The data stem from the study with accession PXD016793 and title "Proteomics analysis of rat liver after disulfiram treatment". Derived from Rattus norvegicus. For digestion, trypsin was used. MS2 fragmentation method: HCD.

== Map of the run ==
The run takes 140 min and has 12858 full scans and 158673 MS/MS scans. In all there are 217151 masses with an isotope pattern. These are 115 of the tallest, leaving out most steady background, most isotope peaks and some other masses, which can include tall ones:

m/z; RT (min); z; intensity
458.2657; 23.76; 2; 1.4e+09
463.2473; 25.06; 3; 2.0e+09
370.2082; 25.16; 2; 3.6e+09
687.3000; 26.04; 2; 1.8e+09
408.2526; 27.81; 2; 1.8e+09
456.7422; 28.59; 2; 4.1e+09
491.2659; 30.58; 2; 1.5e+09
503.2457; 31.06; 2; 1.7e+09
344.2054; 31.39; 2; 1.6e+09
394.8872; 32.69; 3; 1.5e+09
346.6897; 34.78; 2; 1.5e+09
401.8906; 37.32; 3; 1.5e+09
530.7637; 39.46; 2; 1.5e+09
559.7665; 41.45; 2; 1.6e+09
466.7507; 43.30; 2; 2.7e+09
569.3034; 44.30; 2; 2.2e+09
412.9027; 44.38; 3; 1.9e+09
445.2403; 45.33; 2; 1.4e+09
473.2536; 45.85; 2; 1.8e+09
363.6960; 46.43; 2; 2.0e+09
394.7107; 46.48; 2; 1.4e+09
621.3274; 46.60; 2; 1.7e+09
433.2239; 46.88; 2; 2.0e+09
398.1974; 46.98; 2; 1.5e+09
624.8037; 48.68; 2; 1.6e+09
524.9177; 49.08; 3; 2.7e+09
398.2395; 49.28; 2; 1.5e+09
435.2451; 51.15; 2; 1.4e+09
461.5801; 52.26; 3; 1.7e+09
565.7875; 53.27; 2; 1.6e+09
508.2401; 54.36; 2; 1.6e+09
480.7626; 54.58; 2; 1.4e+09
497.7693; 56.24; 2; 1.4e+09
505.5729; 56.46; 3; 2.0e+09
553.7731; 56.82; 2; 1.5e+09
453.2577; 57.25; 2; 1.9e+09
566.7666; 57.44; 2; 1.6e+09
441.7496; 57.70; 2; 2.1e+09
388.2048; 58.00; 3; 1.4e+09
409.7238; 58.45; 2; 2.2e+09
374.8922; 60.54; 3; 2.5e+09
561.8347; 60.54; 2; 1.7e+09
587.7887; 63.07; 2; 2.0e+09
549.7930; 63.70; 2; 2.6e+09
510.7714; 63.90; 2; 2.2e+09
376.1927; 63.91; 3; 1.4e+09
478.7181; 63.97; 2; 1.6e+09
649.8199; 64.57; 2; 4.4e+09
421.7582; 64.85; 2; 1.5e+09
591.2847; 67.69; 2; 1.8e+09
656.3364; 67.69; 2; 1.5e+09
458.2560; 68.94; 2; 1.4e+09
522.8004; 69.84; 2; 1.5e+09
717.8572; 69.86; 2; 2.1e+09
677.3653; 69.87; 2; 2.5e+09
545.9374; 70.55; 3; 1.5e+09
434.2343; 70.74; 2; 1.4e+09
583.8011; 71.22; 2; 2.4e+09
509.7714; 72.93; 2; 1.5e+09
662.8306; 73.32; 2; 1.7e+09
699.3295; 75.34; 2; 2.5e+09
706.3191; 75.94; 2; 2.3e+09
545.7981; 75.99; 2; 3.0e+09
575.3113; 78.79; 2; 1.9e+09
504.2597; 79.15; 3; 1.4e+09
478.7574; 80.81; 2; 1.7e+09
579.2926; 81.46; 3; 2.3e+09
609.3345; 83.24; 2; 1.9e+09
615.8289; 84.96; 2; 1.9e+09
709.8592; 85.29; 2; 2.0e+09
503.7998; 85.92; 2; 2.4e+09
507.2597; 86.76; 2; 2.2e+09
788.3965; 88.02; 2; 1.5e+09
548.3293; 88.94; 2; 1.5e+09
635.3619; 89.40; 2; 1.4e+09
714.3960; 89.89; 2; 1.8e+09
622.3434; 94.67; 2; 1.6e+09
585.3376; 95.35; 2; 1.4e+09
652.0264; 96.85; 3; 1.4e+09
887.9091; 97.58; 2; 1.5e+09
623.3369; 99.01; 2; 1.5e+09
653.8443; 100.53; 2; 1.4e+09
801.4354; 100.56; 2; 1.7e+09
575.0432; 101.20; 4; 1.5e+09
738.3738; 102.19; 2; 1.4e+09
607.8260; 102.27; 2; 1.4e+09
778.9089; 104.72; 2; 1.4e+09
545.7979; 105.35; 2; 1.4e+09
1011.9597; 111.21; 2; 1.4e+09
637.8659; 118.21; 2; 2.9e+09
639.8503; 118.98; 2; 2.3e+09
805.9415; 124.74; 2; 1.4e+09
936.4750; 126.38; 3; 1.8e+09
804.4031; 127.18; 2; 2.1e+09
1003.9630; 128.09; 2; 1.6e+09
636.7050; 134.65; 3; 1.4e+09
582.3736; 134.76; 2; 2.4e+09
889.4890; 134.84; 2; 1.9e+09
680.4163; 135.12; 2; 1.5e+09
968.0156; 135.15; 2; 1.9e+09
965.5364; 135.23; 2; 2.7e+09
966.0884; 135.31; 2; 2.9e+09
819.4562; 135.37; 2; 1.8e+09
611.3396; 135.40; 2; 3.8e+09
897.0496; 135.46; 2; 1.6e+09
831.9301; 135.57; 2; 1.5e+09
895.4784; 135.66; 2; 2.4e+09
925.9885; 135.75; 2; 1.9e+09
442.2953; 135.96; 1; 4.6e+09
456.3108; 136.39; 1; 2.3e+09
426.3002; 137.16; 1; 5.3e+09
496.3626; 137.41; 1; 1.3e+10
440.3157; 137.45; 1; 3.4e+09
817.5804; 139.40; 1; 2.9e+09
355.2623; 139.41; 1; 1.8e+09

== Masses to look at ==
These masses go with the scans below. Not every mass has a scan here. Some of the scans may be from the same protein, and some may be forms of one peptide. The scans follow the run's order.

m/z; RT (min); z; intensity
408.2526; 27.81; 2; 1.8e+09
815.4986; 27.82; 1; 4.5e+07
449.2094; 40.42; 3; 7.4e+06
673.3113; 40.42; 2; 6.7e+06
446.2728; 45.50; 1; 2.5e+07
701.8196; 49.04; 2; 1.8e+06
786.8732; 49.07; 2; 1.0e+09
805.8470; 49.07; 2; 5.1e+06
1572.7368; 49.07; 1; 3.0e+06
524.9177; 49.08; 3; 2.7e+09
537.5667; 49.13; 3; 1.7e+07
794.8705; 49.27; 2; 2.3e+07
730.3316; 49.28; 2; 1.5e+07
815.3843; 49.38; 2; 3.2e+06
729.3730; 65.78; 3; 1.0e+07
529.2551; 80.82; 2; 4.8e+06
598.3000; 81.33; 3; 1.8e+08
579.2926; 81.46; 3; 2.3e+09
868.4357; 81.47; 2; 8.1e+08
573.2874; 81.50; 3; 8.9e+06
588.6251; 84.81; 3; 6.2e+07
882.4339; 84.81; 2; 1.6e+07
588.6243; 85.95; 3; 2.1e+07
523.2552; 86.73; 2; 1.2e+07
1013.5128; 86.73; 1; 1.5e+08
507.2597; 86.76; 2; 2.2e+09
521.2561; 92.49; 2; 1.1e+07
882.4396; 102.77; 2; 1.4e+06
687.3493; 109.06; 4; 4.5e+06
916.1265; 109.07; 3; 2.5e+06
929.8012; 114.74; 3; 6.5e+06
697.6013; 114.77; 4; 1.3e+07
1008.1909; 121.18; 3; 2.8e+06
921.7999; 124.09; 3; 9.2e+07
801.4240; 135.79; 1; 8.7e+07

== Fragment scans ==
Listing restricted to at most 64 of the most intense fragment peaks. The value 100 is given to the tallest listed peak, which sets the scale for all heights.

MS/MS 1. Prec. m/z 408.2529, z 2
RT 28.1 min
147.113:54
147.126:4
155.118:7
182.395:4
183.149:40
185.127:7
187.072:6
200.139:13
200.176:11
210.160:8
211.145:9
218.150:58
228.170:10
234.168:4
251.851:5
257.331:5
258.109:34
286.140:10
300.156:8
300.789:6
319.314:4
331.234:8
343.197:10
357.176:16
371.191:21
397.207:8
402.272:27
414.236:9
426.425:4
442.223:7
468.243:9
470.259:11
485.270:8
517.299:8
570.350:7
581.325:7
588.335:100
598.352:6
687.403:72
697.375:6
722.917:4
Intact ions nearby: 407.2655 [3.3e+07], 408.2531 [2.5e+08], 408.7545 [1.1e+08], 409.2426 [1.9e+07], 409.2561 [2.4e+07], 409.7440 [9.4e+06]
Assignments: 588.335 (y6) | 687.403 (y7) | 218.150 (y2) | 147.113 (y1) | 258.109 (ADA internal) | 402.272 (y4) | 371.191 (ADAL internal) | 357.176 (VADA internal) | 200.139 (y2-H2O) | 200.176 (a2) | 228.170 (b2) | 286.140 (VAD internal) | 414.236 (b4) | 468.243 (b5-NH3) | 211.145 (b2-NH3) | 331.234 (y3) | 517.299 (y5) | 300.156 (DAL internal) | 210.160 (b2-H2O) | 397.207 (b4-NH3) | 485.270 (b5) | 185.127 (AL internal) | 581.325 (b6-NH3) | 187.072 (AD internal) | 598.352 (b6)
Candidate: KVADALAK 99%
Source protein: Hemoglobin subunit alpha-1/2 (Hba1, P01946) (or a close relative)

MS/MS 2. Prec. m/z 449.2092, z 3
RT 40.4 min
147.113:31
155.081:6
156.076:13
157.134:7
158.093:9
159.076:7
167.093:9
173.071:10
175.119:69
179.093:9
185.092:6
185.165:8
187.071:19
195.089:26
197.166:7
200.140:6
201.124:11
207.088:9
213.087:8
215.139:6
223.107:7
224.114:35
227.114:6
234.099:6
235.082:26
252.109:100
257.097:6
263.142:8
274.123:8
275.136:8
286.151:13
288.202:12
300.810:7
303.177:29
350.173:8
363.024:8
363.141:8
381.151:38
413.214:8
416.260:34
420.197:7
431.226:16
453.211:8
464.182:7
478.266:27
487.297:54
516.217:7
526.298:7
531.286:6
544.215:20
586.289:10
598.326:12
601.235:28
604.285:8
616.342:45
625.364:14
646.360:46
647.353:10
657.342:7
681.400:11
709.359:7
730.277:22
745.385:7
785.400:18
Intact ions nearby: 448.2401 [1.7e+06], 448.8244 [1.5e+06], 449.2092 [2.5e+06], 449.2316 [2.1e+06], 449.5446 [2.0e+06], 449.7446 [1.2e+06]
Assignments: 252.109 (b3) | 175.119 (y1) | 487.297 (y4) | 616.342 (y5) | 381.151 (b4) | 224.114 (a3) | 416.260 (y3) | 303.177 (y2) | 601.235 (b6) | 195.089 (b2) | 730.277 (b7) | 544.215 (b5) | 187.071 (GE internal) | 286.151 (y2-NH3) | 598.326 (y5-H2O) | 158.093 (y1-NH3) | 167.093 (a2) | 363.141 (b4-H2O) | 159.076 (GE-CO internal) | 745.385 (y6) | 516.217 (a5) | 234.099 (b3-H2O)
Candidate: HGGEYGEEALQR 99%
Source protein: Hemoglobin subunit alpha-1/2 (Hba1, P01946) (or a close relative)

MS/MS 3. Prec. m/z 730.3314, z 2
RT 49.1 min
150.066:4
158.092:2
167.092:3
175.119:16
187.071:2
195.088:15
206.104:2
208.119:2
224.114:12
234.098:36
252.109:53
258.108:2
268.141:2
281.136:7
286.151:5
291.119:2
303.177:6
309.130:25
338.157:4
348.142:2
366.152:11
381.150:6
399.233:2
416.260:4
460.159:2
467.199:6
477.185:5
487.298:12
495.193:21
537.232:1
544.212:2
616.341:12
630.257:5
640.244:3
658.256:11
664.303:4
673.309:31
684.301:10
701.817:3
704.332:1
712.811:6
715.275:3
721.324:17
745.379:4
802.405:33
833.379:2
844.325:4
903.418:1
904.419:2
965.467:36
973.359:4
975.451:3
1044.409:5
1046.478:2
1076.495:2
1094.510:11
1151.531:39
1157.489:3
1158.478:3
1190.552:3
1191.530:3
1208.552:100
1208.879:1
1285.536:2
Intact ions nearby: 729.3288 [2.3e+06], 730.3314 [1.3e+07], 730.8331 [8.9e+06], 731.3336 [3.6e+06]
Compared with scan 2, this peptide measures about 114.04 Da heavier. Shared peaks include scan 2's y1, y2, y3, y4, y5 and y6. Moved by the same mass: scan 2's b2 to 309.130 (b4 here), b3 to 366.152 (b5 here), b4 to 495.193 (b6 here), b5 to 658.256 (b7 here), b6 to 715.275 (b8 here).
Assignments: 1208.552 (y11) | 252.109 (b3) | 1151.531 (y10) | 965.467 (y8) | 234.098 (b3-H2O) | 802.405 (y7) | 673.309 (y12++) | 309.130 (b4) | 495.193 (b6) | 721.324 (p-H2O++) | 175.119 (y1) | 195.088 (GH internal) | 224.114 (a3) | 487.298 (y4) | 616.341 (y5) | 658.256 (b7) | 366.152 (b5) | 1094.510 (y9) | 281.136 (a4) | 467.199 (a6) | 303.177 (y2) | 381.150 (HGGE internal) | 1044.409 (b11) | 286.151 (y2-NH3) | 477.185 (b6-H2O) | 664.303 (y12-H2O++) | 745.379 (y6) | 416.260 (y3) | 973.359 (b10) | 338.157 (a5) | 844.325 (b9) | 1190.552 (y11-H2O) | 1157.489 (b12) | 640.244 (b7-H2O) | 715.275 (b8) | 1191.530 (y11-NH3) | 701.817 (y13++) | 167.092 (GH-CO internal) | 187.071 (GE internal) | 1285.536 (b13) | 1076.495 (y9-H2O) | 291.119 (b4-H2O) | 348.142 (b5-H2O) | 158.092 (y1-NH3) | 399.233 (y3-NH3)
Candidate: GGHGGEYGEEALQR 99%
Source protein: Hemoglobin subunit alpha-1/2 (Hba1, P01946) (or a close relative)

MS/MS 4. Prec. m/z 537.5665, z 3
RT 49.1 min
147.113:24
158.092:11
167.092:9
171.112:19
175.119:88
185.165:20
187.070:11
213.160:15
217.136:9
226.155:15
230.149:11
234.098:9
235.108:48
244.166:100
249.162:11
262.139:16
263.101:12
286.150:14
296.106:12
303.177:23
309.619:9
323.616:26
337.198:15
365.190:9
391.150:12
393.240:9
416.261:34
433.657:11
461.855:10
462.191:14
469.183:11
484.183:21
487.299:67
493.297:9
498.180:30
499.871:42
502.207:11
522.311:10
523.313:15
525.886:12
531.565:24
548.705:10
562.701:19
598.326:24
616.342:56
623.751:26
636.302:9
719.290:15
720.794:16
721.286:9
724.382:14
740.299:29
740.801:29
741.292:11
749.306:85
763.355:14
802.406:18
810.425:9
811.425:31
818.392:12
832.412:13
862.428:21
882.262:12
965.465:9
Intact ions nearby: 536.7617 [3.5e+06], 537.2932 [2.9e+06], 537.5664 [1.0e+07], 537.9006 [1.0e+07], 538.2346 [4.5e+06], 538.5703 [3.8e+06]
Against scan 3, the neutral mass is about 151.03 Da heavier. Recurring here: scan 3's y1, y2, y3, y4, y5, y7 and y8.
Assignments: 175.119 (y1) | 749.306 (y14++) | 487.299 (y4) | 616.342 (y5) | 499.871 (y14+++) | 416.261 (y3) | 498.180 (b10++) | 740.801 (y14-NH3++) | 740.299 (y14-H2O++) | 623.751 (y11++) | 323.616 (b7++) | 531.565 (p-H2O+++) | 598.326 (y5-H2O) | 303.177 (y2) | 171.112 (b2) | 562.701 (b11++) | 802.406 (y7) | 720.794 (y13++) | 337.198 (a4) | 462.191 (y12+++ 13C) | 286.150 (y2-NH3) | 433.657 (b9++) | 187.070 (GE internal) | 158.092 (y1-NH3) | 461.855 (y12+++) | 965.465 (y8) | 365.190 (b4)
Candidate: IGGHGGEYGEEALQR and a calcium ion in place of two protons (+37.947 Da), position not fixed by the fragments 90%
Source protein: Hemoglobin subunit alpha-1/2 (Hba1, P01946) (or a close relative)

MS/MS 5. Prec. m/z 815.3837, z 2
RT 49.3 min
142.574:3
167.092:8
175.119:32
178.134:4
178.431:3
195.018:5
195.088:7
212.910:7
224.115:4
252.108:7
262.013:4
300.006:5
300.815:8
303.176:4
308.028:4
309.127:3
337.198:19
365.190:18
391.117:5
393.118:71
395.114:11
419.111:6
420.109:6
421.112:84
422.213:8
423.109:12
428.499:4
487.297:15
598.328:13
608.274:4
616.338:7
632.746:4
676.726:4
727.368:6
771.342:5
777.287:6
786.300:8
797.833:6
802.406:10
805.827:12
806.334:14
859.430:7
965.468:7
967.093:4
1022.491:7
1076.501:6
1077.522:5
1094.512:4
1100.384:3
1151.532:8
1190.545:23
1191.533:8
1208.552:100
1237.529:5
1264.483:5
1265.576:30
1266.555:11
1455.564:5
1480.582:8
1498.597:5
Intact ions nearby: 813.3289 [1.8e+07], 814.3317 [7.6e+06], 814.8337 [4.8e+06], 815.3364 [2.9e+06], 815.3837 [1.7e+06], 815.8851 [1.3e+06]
Relative to scan 4, this peptide measures about 19.08 Da heavier. Shared peaks include scan 4's b4, y1, y2, y4 and y5.
Assignments: 1208.552 (y10) | 175.119 (y1) | 1265.576 (y11) | 1190.545 (y10-H2O) | 337.198 (a4) | 365.190 (b4) | 487.297 (y4) | 598.328 (y5-H2O) | 802.406 (y6) | 1151.532 (y9) | 1191.533 (y10-NH3) | 422.213 (b5) | 167.092 (GH-CO internal) | 195.088 (GH internal) | 252.108 (GGH internal) | 859.430 (y7) | 616.338 (y5) | 1022.491 (y8) | 771.342 (b8) | 608.274 (b7) | 303.176 (y2) | 309.127 (GGHG internal)
Candidate: IGGHGGEYGE(cam)EALQR 70%
Source protein: Hemoglobin subunit alpha-1/2 (Hba1, P01946) (or a close relative), if the peptide is right

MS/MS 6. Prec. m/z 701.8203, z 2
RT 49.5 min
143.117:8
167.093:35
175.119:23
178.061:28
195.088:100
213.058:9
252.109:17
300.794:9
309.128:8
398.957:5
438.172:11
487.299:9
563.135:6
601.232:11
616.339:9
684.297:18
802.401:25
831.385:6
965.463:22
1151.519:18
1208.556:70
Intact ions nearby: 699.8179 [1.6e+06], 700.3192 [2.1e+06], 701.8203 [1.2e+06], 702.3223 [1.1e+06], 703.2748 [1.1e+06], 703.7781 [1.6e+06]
Against scan 2, this peptide measures about 57.02 Da heavier. Recurring here: scan 2's y1, y4 and y5. Shifted by that mass: scan 2's b2 to 252.109 (b3 here), b3 to 309.128 (b4 here), b4 to 438.172 (b5 here), b5 to 601.232 (b6 here), y6 to 802.401 (y7 here).
Assignments: 195.088 (b2) | 1208.556 (y11) | 167.093 (a2) | 802.401 (y7) | 175.119 (y1) | 965.463 (y8) | 1151.519 (y10) | 252.109 (b3) | 438.172 (b5) | 601.232 (b6) | 487.299 (y4) | 616.339 (y5) | 309.128 (b4)
Candidate: GHGGEYGEEALQR 99%
Source protein: Hemoglobin subunit alpha-1/2 (Hba1, P01946) (or a close relative)

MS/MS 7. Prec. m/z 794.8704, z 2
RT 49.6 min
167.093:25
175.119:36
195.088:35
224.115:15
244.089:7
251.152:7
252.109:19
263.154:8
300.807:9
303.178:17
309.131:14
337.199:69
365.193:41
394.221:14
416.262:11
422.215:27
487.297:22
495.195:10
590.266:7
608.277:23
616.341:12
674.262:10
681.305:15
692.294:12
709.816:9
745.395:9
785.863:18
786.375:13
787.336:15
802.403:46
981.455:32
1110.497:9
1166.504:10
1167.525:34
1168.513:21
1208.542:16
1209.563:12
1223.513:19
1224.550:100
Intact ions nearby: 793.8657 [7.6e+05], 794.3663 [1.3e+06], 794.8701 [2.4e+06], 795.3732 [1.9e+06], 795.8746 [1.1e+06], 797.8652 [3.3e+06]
Assignments: -
Candidate: no peptide assigned

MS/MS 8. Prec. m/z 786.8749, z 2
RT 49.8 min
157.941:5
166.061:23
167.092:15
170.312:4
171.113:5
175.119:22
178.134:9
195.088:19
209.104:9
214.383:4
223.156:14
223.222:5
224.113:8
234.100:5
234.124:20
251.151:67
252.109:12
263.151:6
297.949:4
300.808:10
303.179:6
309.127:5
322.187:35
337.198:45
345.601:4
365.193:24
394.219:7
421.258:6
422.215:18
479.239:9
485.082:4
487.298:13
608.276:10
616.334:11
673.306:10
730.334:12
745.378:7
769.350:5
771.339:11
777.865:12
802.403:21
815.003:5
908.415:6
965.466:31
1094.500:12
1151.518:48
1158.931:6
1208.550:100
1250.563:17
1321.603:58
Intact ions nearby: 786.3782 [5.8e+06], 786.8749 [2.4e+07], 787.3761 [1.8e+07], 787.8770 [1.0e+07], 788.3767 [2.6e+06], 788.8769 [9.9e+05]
Against scan 4, the neutral mass is about 37.94 Da lighter. The peaks in common include that scan's b2, b4, y1, y2, y4, y5, y7 and y8. Shifted by that mass, divided by the ion's charge: scan 4's y14++ to 730.334.
Assignments: 1208.550 (y11) | 1151.518 (y10) | 337.198 (a4) | 965.466 (y8) | 365.193 (b4) | 175.119 (y1) | 802.403 (y7) | 195.088 (GH internal) | 422.215 (b5) | 167.092 (GH-CO internal) | 487.298 (y4) | 252.109 (GGH internal) | 730.334 (y14++) | 1094.500 (y9) | 777.865 (p-H2O++) | 616.334 (y5) | 771.339 (b8) | 673.306 (y12++) | 608.276 (b7) | 479.239 (b6) | 394.219 (a5) | 745.378 (y6) | 303.179 (y2) | 309.127 (GGHG internal) | 171.113 (b2)
Candidate: IGGHGGEYGEEALQR 99%
Source protein: Hemoglobin subunit alpha-1/2 (Hba1, P01946) (or a close relative)

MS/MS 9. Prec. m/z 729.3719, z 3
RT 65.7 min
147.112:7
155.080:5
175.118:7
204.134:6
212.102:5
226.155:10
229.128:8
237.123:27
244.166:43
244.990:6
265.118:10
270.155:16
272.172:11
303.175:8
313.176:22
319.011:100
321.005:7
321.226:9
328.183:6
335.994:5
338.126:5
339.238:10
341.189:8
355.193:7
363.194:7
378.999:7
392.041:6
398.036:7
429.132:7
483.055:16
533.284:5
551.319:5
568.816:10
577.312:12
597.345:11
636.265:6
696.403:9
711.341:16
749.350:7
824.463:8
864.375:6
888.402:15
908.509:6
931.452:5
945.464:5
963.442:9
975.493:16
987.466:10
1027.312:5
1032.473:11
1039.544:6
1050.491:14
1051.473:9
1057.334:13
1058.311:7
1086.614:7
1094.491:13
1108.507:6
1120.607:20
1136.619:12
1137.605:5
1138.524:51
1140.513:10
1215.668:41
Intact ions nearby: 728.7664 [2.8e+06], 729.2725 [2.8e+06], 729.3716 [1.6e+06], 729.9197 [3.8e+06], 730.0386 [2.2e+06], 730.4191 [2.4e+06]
Assignments: 237.123 (a2) | 1050.491 (b9) | 1136.619 (y11) | 1032.473 (b9-H2O) | 597.345 (y5) | 265.118 (b2) | 568.816 (y11++) | 696.403 (y6) | 963.442 (b8) | 824.463 (y7) | 341.189 (y3) | 147.112 (y1) | 749.350 (b6) | 328.183 (IDV internal) | 864.375 (b7) | 204.134 (y2) | 636.265 (b5) | 1039.544 (y10) | 945.464 (b8-H2O)
Candidate: TYFSHIDVSPGSAQVK(cam)AHGK 65%; or TYFSHIDVSPGSAQVKAH(cam)GK 5%
Source protein: Hemoglobin subunit alpha-1/2 (Hba1, P01946) (or a close relative), if the peptide is right

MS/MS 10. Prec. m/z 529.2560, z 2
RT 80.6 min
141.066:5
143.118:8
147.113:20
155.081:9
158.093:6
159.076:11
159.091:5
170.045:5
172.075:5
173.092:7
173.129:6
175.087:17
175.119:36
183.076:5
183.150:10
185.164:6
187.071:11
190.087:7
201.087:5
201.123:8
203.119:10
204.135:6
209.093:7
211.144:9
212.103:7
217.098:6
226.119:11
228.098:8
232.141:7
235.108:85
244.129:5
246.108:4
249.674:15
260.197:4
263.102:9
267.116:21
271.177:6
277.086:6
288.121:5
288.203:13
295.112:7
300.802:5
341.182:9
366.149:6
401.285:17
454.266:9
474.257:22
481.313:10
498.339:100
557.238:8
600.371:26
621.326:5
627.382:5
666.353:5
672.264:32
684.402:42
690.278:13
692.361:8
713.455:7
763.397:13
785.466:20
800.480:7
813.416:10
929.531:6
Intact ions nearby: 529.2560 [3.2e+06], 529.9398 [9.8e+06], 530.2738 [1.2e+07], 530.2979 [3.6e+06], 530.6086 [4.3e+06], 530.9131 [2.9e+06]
Assignments: 474.257 (y4) | 267.116 (a2) | 147.113 (y1) | 763.397 (y7) | 692.361 (y6) | 295.112 (b2) | 366.149 (b3) | 621.326 (y5)
Candidate: M(ox)FAAFPT(fo)TK 20%; or M(ox)FAAFPTT(fo)K 20%
Source protein: Hemoglobin subunit alpha-1/2 (Hba1, P01946) (or a close relative), if the peptide is right

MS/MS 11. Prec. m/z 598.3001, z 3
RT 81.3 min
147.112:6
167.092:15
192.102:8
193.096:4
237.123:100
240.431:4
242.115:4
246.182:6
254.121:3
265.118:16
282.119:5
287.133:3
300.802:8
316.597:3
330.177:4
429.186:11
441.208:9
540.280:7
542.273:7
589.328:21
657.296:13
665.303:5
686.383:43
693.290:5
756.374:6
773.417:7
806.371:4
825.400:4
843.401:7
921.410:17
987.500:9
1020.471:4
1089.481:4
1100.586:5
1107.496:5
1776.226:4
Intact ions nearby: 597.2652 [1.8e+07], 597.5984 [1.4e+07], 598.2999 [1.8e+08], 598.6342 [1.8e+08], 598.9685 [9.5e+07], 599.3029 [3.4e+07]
Assignments: 237.123 (a2) | 686.383 (y7) | 589.328 (y6) | 921.410 (b7) | 265.118 (b2) | 429.186 (FSH(cam) internal) | 441.208 (PGSAQ internal) | 987.500 (y10) | 773.417 (y8) | 540.280 (PGSAQV internal) | 542.273 (FSH(cam)I internal) | 246.182 (y2) | 756.374 (y8-NH3) | 147.112 (y1) | 282.119 (SH(cam) internal) | 1107.496 (b9) | 693.290 (b5) | 1100.586 (y11) | 665.303 (a5) | 242.115 (SPG internal) | 1089.481 (b9-H2O) | 806.371 (b6) | 1020.471 (b8) | 254.121 (SH(cam)-CO internal) | 287.133 (SAQ internal)
Candidate: TYFSH(cam)IDVSPGSAQVK 70%
Source protein: Hemoglobin subunit alpha-1/2 (Hba1, P01946) (or a close relative), if the peptide is right

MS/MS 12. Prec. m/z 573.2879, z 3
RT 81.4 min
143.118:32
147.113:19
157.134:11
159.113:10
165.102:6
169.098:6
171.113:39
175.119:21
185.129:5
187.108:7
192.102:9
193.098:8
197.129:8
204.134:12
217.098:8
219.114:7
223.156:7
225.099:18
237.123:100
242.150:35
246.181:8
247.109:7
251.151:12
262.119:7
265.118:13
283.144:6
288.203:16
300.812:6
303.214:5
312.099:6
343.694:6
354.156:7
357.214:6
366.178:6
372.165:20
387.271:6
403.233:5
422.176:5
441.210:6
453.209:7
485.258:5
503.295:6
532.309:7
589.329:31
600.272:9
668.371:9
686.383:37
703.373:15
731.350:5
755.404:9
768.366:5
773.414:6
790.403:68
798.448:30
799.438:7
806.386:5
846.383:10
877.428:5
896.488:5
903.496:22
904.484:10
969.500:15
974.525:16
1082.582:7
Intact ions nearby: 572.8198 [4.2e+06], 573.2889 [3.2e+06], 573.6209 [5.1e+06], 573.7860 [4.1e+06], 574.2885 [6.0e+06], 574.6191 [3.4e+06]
Assignments: 237.123 (a2) | 686.383 (y7) | 589.329 (y6) | 372.165 (FSH internal) | 147.113 (y1) | 969.500 (y10) | 265.118 (b2) | 846.383 (b7) | 755.404 (y8-H2O) | 668.371 (y7-H2O) | 246.181 (y2) | 1082.582 (y11) | 354.156 (FSH-H2O internal) | 532.309 (y5) | 247.109 (b2-H2O) | 773.414 (y8) | 343.694 (y7++) | 357.214 (y3-NH3) | 366.178 (b6-H2O++) | 441.210 (PGSAQ internal) | 731.350 (b6-H2O) | 485.258 (y10++)
Candidate: TYFSHID(-h2o)VSPGSAQVK 85%
Source protein: Hemoglobin subunit alpha-1/2 (Hba1, P01946) (or a close relative)

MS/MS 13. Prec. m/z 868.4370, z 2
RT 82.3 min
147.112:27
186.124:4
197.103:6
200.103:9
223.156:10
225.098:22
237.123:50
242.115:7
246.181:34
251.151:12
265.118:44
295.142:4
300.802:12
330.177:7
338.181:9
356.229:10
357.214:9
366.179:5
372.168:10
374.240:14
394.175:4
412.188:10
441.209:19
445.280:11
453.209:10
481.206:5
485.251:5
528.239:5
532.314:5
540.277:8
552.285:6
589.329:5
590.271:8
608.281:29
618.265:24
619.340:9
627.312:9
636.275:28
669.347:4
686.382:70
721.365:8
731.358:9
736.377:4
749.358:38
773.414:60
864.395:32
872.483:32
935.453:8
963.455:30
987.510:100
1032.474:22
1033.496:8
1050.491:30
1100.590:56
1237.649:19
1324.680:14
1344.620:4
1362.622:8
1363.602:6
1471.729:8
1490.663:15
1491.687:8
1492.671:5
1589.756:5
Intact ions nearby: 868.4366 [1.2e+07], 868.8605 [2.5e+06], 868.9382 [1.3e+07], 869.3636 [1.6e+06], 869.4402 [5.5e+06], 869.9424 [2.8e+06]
Compared with scan 12, the neutral mass is about 18.02 Da heavier. The peaks in common include scan 12's b2, y1, y2, y5, y6, y7 and y8. Moved by the same mass: that scan's b7 to 864.395, y10 to 987.510, y11 to 1100.590.
Assignments: 987.510 (y10) | 686.382 (y7) | 773.414 (y8) | 1100.590 (y11) | 237.123 (a2) | 265.118 (b2) | 749.358 (b6) | 246.181 (y2) | 864.395 (b7) | 872.483 (y9) | 1050.491 (b9) | 963.455 (b8) | 608.281 (a5) | 636.275 (b5) | 147.112 (y1) | 618.265 (b5-H2O) | 225.098 (SH internal) | 1032.474 (b9-H2O) | 441.209 (PGSAQ internal) | 1237.649 (y12) | 374.240 (y3) | 1324.680 (y13) | 251.151 (HI internal) | 445.280 (y4) | 223.156 (HI-CO internal) | 412.188 (b3) | 372.168 (FSH internal) | 356.229 (y3-H2O) | 453.209 (SHID internal) | 731.358 (b6-H2O) | 200.103 (AQ internal) | 338.181 (SHI internal) | 357.214 (y3-NH3) | 1362.622 (b13) | 721.365 (a6) | 1471.729 (y14) | 540.277 (PGSAQV internal) | 242.115 (SPG internal) | 197.103 (SH-CO internal) | 532.314 (y5) | 485.251 (y10-H2O++) | 366.179 (HID internal) | 1589.756 (b15) | 481.206 (b4-H2O) | 589.329 (y6) | 736.377 (y14++) | 1344.620 (b13-H2O) | 394.175 (b3-H2O) | 669.347 (y7-NH3)
Candidate: TYFSHIDVSPGSAQVK 99%
Source protein: Hemoglobin subunit alpha-1/2 (Hba1, P01946) (or a close relative)

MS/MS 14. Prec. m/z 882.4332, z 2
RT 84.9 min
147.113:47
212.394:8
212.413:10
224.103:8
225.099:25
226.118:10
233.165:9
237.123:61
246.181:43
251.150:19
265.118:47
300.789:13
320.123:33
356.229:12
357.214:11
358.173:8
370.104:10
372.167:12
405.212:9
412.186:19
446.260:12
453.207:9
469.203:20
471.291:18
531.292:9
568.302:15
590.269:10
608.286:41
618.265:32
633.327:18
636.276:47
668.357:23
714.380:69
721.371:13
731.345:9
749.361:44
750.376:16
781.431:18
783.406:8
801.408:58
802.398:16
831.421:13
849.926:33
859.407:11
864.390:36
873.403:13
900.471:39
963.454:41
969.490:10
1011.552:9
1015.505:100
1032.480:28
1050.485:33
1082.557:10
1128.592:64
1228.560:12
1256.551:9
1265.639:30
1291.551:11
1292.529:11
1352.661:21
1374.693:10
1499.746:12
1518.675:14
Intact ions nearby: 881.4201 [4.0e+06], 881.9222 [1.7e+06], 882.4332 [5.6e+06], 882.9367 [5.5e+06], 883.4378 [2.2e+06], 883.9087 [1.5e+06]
Compared with scan 13, this peptide measures about 27.99 Da heavier. The peaks in common include scan 13's b3, b5, b6, b7, b8, b9, y1 and y2. Shifted by that mass: that scan's y7 to 714.380, y8 to 801.408, y9 to 900.471, y10 to 1015.505, y11 to 1128.592.
Assignments: 1015.505 (y10) | 714.380 (y7) | 1128.592 (y11) | 237.123 (a2) | 801.408 (y8) | 147.113 (y1) | 265.118 (b2) | 636.276 (b5) | 749.361 (b6) | 246.181 (y2) | 608.286 (a5) | 963.454 (b8) | 900.471 (y9) | 864.390 (b7) | 1050.485 (b9) | 618.265 (b5-H2O) | 1265.639 (y12) | 1032.480 (b9-H2O) | 225.099 (SH internal) | 469.203 (PGS(fo)AQ internal) | 251.150 (HI internal) | 412.186 (b3) | 633.327 (y12++) | 750.376 (y14++) | 1518.675 (b14) | 1499.746 (y14) | 356.229 (y3-H2O) | 372.167 (FSH internal) | 357.214 (y3-NH3) | 453.207 (SHID internal) | 731.345 (b6-H2O) | 783.406 (y8-H2O)
Candidate: TYFSHIDVSPGS(fo)AQVK 85%
Source protein: Hemoglobin subunit alpha-1/2 (Hba1, P01946) (or a close relative)

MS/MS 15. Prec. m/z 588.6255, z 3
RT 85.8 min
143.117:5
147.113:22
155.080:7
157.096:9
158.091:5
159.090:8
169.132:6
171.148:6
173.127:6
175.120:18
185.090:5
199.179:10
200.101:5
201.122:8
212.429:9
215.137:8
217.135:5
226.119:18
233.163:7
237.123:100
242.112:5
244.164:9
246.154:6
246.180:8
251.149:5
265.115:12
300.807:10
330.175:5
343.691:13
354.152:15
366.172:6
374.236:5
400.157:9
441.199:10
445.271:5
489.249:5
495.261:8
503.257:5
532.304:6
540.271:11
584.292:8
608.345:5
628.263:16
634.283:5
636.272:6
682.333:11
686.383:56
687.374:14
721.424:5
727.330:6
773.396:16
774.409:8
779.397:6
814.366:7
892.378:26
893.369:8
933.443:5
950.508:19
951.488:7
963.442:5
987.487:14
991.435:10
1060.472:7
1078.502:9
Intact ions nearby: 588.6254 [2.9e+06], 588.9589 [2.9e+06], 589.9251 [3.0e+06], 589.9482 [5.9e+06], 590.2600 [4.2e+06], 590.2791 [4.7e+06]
Same neutral mass as scan 14, in a different charge state. A modification may sit on another residue here, which would move the fragments between the two sites. The peaks in common include scan 14's b2, y1 and y2.
Assignments: 237.123 (a2) | 686.383 (y7) | 892.378 (b7) | 147.113 (y1) | 773.396 (y8) | 987.487 (y10) | 343.691 (y7++) | 265.115 (b2) | 540.271 (PGSAQV internal) | 991.435 (b8) | 400.157 (FS(fo)H internal) | 246.180 (y2) | 1060.472 (b9-H2O) | 532.304 (y5) | 366.172 (S(fo)HI internal) | 445.271 (y4) | 242.112 (SPG internal) | 374.236 (y3)
Candidate: TYFS(fo)HIDVSPGSAQVK 65%
Source protein: Hemoglobin subunit alpha-1/2 (Hba1, P01946) (or a close relative), if the peptide is right

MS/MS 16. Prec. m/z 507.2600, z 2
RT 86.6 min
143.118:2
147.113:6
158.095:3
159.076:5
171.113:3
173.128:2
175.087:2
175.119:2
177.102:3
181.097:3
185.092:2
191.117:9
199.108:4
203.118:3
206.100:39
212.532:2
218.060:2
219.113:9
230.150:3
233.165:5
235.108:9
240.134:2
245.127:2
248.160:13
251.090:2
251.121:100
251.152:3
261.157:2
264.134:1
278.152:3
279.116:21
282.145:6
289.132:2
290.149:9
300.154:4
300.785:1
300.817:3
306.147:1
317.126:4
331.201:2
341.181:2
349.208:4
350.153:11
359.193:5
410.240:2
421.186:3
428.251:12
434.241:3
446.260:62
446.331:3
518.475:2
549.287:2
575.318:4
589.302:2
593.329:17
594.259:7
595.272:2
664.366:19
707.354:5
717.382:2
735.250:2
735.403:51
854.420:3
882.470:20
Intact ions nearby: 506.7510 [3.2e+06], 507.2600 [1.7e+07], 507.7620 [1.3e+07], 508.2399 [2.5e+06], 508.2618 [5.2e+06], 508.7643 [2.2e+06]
Assignments: 251.121 (a2) | 446.260 (y4) | 735.403 (y7) | 279.116 (b2) | 882.470 (y8) | 664.366 (y6) | 593.329 (y5) | 248.160 (y2) | 428.251 (y4-H2O) | 350.153 (b3) | 219.113 (FA internal) | 191.117 (FA-CO internal) | 290.149 (FAA internal) | 147.113 (y1) | 282.145 (PTT-H2O internal) | 199.108 (PT internal) | 349.208 (y3) | 300.154 (PTT internal) | 575.318 (y5-H2O) | 171.113 (PT-CO internal) | 230.150 (y2-H2O) | 181.097 (PT-H2O internal) | 421.186 (b4) | 245.127 (FP internal) | 331.201 (y3-H2O)
Candidate: MFAAFPTTK 99%
Source protein: Hemoglobin subunit alpha-1/2 (Hba1, P01946) (or a close relative)

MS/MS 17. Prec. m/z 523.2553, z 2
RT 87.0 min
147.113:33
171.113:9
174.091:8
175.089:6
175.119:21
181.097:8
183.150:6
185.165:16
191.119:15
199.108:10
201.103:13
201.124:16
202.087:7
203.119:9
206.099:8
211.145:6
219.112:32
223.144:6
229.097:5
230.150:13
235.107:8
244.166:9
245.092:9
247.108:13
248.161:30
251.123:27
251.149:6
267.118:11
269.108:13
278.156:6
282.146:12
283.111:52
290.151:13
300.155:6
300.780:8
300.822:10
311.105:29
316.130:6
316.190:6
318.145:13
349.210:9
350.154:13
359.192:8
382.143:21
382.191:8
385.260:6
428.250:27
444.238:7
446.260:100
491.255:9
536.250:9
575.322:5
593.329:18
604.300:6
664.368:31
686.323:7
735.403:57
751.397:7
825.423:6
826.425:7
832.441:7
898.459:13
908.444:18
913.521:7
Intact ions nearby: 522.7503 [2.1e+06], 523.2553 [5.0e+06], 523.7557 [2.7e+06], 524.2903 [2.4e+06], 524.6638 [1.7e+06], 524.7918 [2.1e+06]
Assignments: -
Candidate: not identified

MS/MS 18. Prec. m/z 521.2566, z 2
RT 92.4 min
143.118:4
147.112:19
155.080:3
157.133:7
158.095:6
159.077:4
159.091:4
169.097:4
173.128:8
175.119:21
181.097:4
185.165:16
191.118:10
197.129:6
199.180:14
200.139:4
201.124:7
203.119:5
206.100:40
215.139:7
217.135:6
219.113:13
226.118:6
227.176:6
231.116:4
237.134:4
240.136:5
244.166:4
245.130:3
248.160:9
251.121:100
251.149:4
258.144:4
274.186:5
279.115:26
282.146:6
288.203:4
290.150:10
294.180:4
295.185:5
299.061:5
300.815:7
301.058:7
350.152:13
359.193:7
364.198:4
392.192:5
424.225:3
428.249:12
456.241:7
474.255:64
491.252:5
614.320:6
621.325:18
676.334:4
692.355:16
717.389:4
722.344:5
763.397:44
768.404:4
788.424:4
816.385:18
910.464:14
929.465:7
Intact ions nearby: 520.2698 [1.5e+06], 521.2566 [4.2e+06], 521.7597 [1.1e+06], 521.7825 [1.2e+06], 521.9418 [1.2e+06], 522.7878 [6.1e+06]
Relative to scan 16, the neutral mass is about 27.99 Da heavier. The peaks in common include that scan's b2, b3, y1 and y2. Shifted by that mass: scan 16's y4 to 474.255, y5 to 621.325, y6 to 692.355, y7 to 763.397, y8 to 910.464.
Assignments: 251.121 (a2) | 474.255 (y4) | 763.397 (y7) | 279.115 (b2) | 147.112 (y1) | 621.325 (y5) | 692.355 (y6) | 910.464 (y8) | 350.152 (b3) | 219.113 (FA internal) | 290.150 (FAA internal) | 191.118 (FA-CO internal) | 248.160 (y2) | 456.241 (y4-H2O) | 359.193 (y3-H2O) | 217.135 (FP-CO internal) | 245.130 (FP internal)
Candidate: MFAAFPT(fo)TK 70%; or MFAAFPTT(fo)K 20%
Source protein: Hemoglobin subunit alpha-1/2 (Hba1, P01946) (or a close relative)

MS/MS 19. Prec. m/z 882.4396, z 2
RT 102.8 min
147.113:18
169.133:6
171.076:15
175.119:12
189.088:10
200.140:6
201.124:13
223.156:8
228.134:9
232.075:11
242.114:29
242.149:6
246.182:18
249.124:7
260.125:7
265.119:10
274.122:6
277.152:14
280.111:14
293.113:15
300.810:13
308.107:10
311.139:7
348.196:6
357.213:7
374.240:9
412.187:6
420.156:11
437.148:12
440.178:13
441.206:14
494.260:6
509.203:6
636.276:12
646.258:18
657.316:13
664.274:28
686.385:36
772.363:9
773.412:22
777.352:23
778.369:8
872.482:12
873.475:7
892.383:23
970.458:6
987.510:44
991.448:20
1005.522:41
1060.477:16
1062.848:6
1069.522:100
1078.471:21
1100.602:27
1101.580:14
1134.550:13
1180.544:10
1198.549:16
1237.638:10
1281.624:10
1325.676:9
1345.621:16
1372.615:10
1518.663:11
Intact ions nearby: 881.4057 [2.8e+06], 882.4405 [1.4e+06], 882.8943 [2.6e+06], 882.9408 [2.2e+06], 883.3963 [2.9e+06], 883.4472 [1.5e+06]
Assignments: 987.510 (y10) | 686.385 (y7) | 242.114 (SPG internal) | 664.274 (b5) | 1100.602 (y11) | 892.383 (b7) | 777.352 (b6) | 773.412 (y8) | 1078.471 (b9) | 991.448 (b8) | 246.182 (y2) | 646.258 (b5-H2O) | 147.113 (y1) | 1060.477 (b9-H2O) | 293.113 (b2) | 441.206 (PGSAQ internal) | 440.178 (b3) | 636.276 (a5) | 872.482 (y9) | 1518.663 (b14) | 1372.615 (b13-H2O) | 265.119 (a2) | 1237.638 (y12) | 374.240 (y3) | 228.134 (QV internal) | 357.213 (y3-NH3) | 311.139 (YF internal) | 200.140 (QV-CO internal) | 412.187 (a3) | 494.260 (y10++) | 509.203 (b4-H2O)
Candidate: (fo)-TYFSHIDVSPGSAQVK 35%; or T(fo)YFSHIDVSPGSAQVK 25%; or TYFS(fo)HIDVSPGSAQVK 25%
Source protein: Hemoglobin subunit alpha-1/2 (Hba1, P01946) (or a close relative)

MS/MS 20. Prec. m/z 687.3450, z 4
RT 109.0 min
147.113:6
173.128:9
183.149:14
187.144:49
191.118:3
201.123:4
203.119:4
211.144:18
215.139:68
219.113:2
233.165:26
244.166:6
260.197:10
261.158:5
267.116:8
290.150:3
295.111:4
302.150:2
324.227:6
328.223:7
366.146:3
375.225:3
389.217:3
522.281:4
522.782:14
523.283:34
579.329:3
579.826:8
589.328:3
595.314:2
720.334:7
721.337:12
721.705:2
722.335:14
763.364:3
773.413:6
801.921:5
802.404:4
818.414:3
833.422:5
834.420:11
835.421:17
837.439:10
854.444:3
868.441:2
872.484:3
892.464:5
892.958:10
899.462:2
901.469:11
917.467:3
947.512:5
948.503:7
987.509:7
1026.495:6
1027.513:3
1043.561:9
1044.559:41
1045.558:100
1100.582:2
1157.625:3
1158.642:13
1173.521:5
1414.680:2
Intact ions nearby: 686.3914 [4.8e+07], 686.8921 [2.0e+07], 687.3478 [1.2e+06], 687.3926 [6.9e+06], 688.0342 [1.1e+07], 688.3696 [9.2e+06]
Compared with scan 13, the neutral mass is about 1010.49 Da heavier. The peaks in common include scan 13's y1, y6, y8, y9, y10 and y11.
Assignments: 267.116 (a2) | 987.509 (y10) | 773.413 (y8) | 147.113 (y1) | 295.111 (b2) | 366.146 (b3) | 872.484 (y9) | 589.328 (y6) | 1100.582 (y11) | 721.705 (y20+++) | 868.441 (y16++) | 302.150 (b3-CH4SO)
Candidate: M(ox)FAAFPTTKTYFSHIDVSPGSAQVK 90%
Source protein: Hemoglobin subunit alpha-1/2 (Hba1, P01946) (or a close relative)
Probable second peptide in the scan: FIQASEDLLKEHYIDLK [z=3] - 260.197 (y2) | 261.158 (b2) | 375.225 (y3) | 389.217 (b3) | 917.467 (y7) | 1158.642 (y9)

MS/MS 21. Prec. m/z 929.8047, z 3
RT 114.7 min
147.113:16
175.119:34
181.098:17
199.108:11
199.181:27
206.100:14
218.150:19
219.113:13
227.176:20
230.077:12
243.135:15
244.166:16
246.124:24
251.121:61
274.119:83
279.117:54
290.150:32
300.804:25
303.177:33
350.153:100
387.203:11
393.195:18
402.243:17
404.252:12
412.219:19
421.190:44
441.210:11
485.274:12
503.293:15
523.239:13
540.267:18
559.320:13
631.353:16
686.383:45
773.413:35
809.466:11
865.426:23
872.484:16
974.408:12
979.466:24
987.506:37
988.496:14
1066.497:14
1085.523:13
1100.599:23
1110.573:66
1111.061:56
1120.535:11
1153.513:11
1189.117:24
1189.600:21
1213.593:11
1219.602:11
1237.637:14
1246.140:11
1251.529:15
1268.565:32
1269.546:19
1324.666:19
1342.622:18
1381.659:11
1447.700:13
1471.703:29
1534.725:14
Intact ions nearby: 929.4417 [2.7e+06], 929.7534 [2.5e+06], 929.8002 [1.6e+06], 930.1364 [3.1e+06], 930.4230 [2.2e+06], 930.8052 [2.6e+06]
Assignments: 350.153 (b3) | 1110.573 (y20++) | 251.121 (a2) | 279.117 (b2) | 686.383 (y7) | 421.190 (b4) | 987.506 (y10) | 773.413 (y8) | 290.150 (FAA internal) | 1100.599 (y11) | 1324.666 (y13) | 393.195 (a4) | 147.113 (y1) | 872.484 (y9) | 1237.637 (y12) | 485.274 (PTTK(cam) internal) | 387.203 (AAFP internal) | 1219.602 (y22++) | 441.210 (PGSAQ internal) | 1246.140 (y23-H2O++)
Candidate: MFAAFPTTK(cam)TYFSHIDVSPGSAQVK 35%
Source protein: Hemoglobin subunit alpha-1/2 (Hba1, P01946) (or a close relative), if the peptide is right

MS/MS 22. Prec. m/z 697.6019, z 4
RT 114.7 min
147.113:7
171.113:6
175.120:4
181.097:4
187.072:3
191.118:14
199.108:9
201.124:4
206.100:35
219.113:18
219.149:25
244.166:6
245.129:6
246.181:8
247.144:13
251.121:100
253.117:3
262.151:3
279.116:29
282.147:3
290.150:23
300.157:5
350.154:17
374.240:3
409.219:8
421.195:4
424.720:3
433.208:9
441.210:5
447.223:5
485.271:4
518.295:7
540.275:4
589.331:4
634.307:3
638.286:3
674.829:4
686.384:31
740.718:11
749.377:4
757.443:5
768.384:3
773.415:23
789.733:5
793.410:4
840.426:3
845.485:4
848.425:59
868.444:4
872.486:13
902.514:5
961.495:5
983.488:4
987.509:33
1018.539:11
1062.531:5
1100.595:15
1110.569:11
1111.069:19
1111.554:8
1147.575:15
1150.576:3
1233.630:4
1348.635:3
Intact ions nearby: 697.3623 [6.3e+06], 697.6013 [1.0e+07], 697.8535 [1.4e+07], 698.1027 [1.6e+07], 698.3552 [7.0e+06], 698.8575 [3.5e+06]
Assignments: 251.121 (a2) | 987.509 (y10) | 686.384 (y7) | 279.116 (b2) | 773.415 (y8) | 290.150 (FAA internal) | 1111.069 (y20++ 13C) | 219.113 (FA internal) | 350.154 (b3) | 1100.595 (y11) | 191.118 (FA-CO internal) | 872.486 (y9) | 1110.569 (y20++) | 740.718 (y20+++) | 199.108 (PT internal) | 246.181 (y2) | 147.113 (y1) | 245.129 (FP internal) | 171.113 (PT-CO internal) | 441.210 (PGSAQ internal) | 789.733 (y21+++) | 300.157 (PTT internal) | 447.223 (FPTT internal) | 485.271 (PTTK(cam) internal) | 589.331 (y6) | 540.275 (PGSAQV internal) | 181.097 (PT-H2O internal) | 421.195 (b4) | 868.444 (y16++) | 282.147 (PTT-H2O internal) | 374.240 (y3)
Candidate: MFAAFPTTK(cam)TYFSHIDVSPGSAQVK 50%; or MFAAFPTTKTYFSH(cam)IDVSPGSAQVK 20%
Source protein: Hemoglobin subunit alpha-1/2 (Hba1, P01946) (or a close relative), if the peptide is right

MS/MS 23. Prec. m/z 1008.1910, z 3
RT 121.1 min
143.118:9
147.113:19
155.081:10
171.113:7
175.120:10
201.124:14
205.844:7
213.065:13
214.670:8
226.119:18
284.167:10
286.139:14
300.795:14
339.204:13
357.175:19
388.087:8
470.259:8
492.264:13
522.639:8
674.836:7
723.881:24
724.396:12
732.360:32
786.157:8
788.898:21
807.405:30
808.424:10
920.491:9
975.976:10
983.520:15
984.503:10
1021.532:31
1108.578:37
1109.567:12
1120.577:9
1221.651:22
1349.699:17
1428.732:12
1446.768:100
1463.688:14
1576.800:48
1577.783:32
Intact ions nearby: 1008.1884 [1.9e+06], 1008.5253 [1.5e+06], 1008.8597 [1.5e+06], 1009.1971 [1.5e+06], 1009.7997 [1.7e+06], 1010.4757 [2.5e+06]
Assignments: 1446.768 (y14) | 1576.800 (b15) | 1108.578 (y10) | 732.360 (b14++) | 1021.532 (y9) | 807.405 (y7) | 723.881 (y14++) | 1221.651 (y11) | 788.898 (b15++) | 357.175 (b4) | 147.113 (y1) | 226.119 (PGA internal) | 1349.699 (y13) | 983.520 (b10) | 1463.688 (b14) | 201.124 (LS internal) | 286.139 (b3) | 339.204 (LPGA internal) | 492.264 (y4) | 1428.732 (y14-H2O) | 155.081 (PG internal) | 284.167 (y2) | 1120.577 (b11) | 920.491 (y8) | 143.118 (a2) | 470.259 (b5) | 171.113 (b2) | 674.836 (b13++)
Candidate: VADALAK(cam)AADHVEDLPGALSTLSDLHAHK 55%; or VADALAKAADH(cam)VEDLPGALSTLSDLHAHK 10%
Source protein: Hemoglobin subunit alpha-1/2 (Hba1, P01946) (or a close relative), if the peptide is right

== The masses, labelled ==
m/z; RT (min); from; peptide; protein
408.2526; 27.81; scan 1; KVADALAK; Hba1 (or a close relative)
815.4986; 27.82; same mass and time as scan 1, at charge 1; KVADALAK; Hba1 (or a close relative)
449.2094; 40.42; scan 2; HGGEYGEEALQR; Hba1 (or a close relative)
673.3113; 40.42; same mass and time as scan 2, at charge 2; HGGEYGEEALQR; Hba1 (or a close relative)
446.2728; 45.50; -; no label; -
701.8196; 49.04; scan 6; GHGGEYGEEALQR; Hba1 (or a close relative)
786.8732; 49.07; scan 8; IGGHGGEYGEEALQR; Hba1 (or a close relative)
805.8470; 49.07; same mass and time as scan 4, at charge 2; IGGHGGEYGEEALQR with a calcium ion in place of two protons (+37.947 Da) (unlocalised); Hba1 (or a close relative)
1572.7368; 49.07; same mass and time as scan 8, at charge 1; IGGHGGEYGEEALQR; Hba1 (or a close relative)
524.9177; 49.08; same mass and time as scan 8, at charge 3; IGGHGGEYGEEALQR; Hba1 (or a close relative)
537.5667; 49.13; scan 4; IGGHGGEYGEEALQR + a calcium ion in place of two protons (+37.947 Da) (site open); Hba1 (or a close relative)
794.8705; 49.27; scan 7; no label; -
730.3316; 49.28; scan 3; GGHGGEYGEEALQR; Hba1 (or a close relative)
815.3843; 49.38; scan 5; IGGHGGEYGE(cam)EALQR (uncertain); Hba1 (or a close relative), if the peptide is right
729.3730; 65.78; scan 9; TYFSHIDVSPGSAQVK(cam)AHGK (uncertain); Hba1 (or a close relative), if the peptide is right
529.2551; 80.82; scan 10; M(ox)FAAFPT(fo)TK (only a guess); Hba1 (or a close relative), if the peptide is right
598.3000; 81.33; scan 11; TYFSH(cam)IDVSPGSAQVK (uncertain); Hba1 (or a close relative), if the peptide is right
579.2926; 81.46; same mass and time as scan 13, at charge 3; TYFSHIDVSPGSAQVK; Hba1 (or a close relative)
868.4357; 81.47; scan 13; TYFSHIDVSPGSAQVK; Hba1 (or a close relative)
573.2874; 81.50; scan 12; TYFSHID(-h2o)VSPGSAQVK; Hba1 (or a close relative)
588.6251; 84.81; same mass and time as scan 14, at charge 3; TYFSHIDVSPGS(fo)AQVK; Hba1 (or a close relative)
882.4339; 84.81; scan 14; TYFSHIDVSPGS(fo)AQVK; Hba1 (or a close relative)
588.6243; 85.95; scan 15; TYFS(fo)HIDVSPGSAQVK (uncertain); Hba1 (or a close relative), if the peptide is right
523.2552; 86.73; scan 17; no label; -
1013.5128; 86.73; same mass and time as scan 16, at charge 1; MFAAFPTTK; Hba1 (or a close relative)
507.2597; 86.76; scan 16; MFAAFPTTK; Hba1 (or a close relative)
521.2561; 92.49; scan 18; MFAAFPT(fo)TK (site uncertain); Hba1 (or a close relative)
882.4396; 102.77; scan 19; (fo)-TYFSHIDVSPGSAQVK (site uncertain); Hba1 (or a close relative)
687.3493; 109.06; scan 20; M(ox)FAAFPTTKTYFSHIDVSPGSAQVK; Hba1 (or a close relative)
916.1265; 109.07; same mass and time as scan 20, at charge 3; M(ox)FAAFPTTKTYFSHIDVSPGSAQVK; Hba1 (or a close relative)
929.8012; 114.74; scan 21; MFAAFPTTK(cam)TYFSHIDVSPGSAQVK (only a guess); Hba1 (or a close relative), if the peptide is right
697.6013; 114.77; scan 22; MFAAFPTTK(cam)TYFSHIDVSPGSAQVK (only a guess); Hba1 (or a close relative), if the peptide is right
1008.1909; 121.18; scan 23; VADALAK(cam)AADHVEDLPGALSTLSDLHAHK (uncertain); Hba1 (or a close relative), if the peptide is right
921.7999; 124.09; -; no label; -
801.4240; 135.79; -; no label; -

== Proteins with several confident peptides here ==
- Scans 1, 2, 3, 4, 6, 8, 12, 13, 14, 16, 18, 19 and 20: 8 peptides of Hemoglobin subunit alpha-1/2 (Hba1, P01946). These scans cover residues 18-57 and 62-69 of its 142 residues. Scans 5, 9, 10, 11, 15, 21, 22 and 23 may belong here too.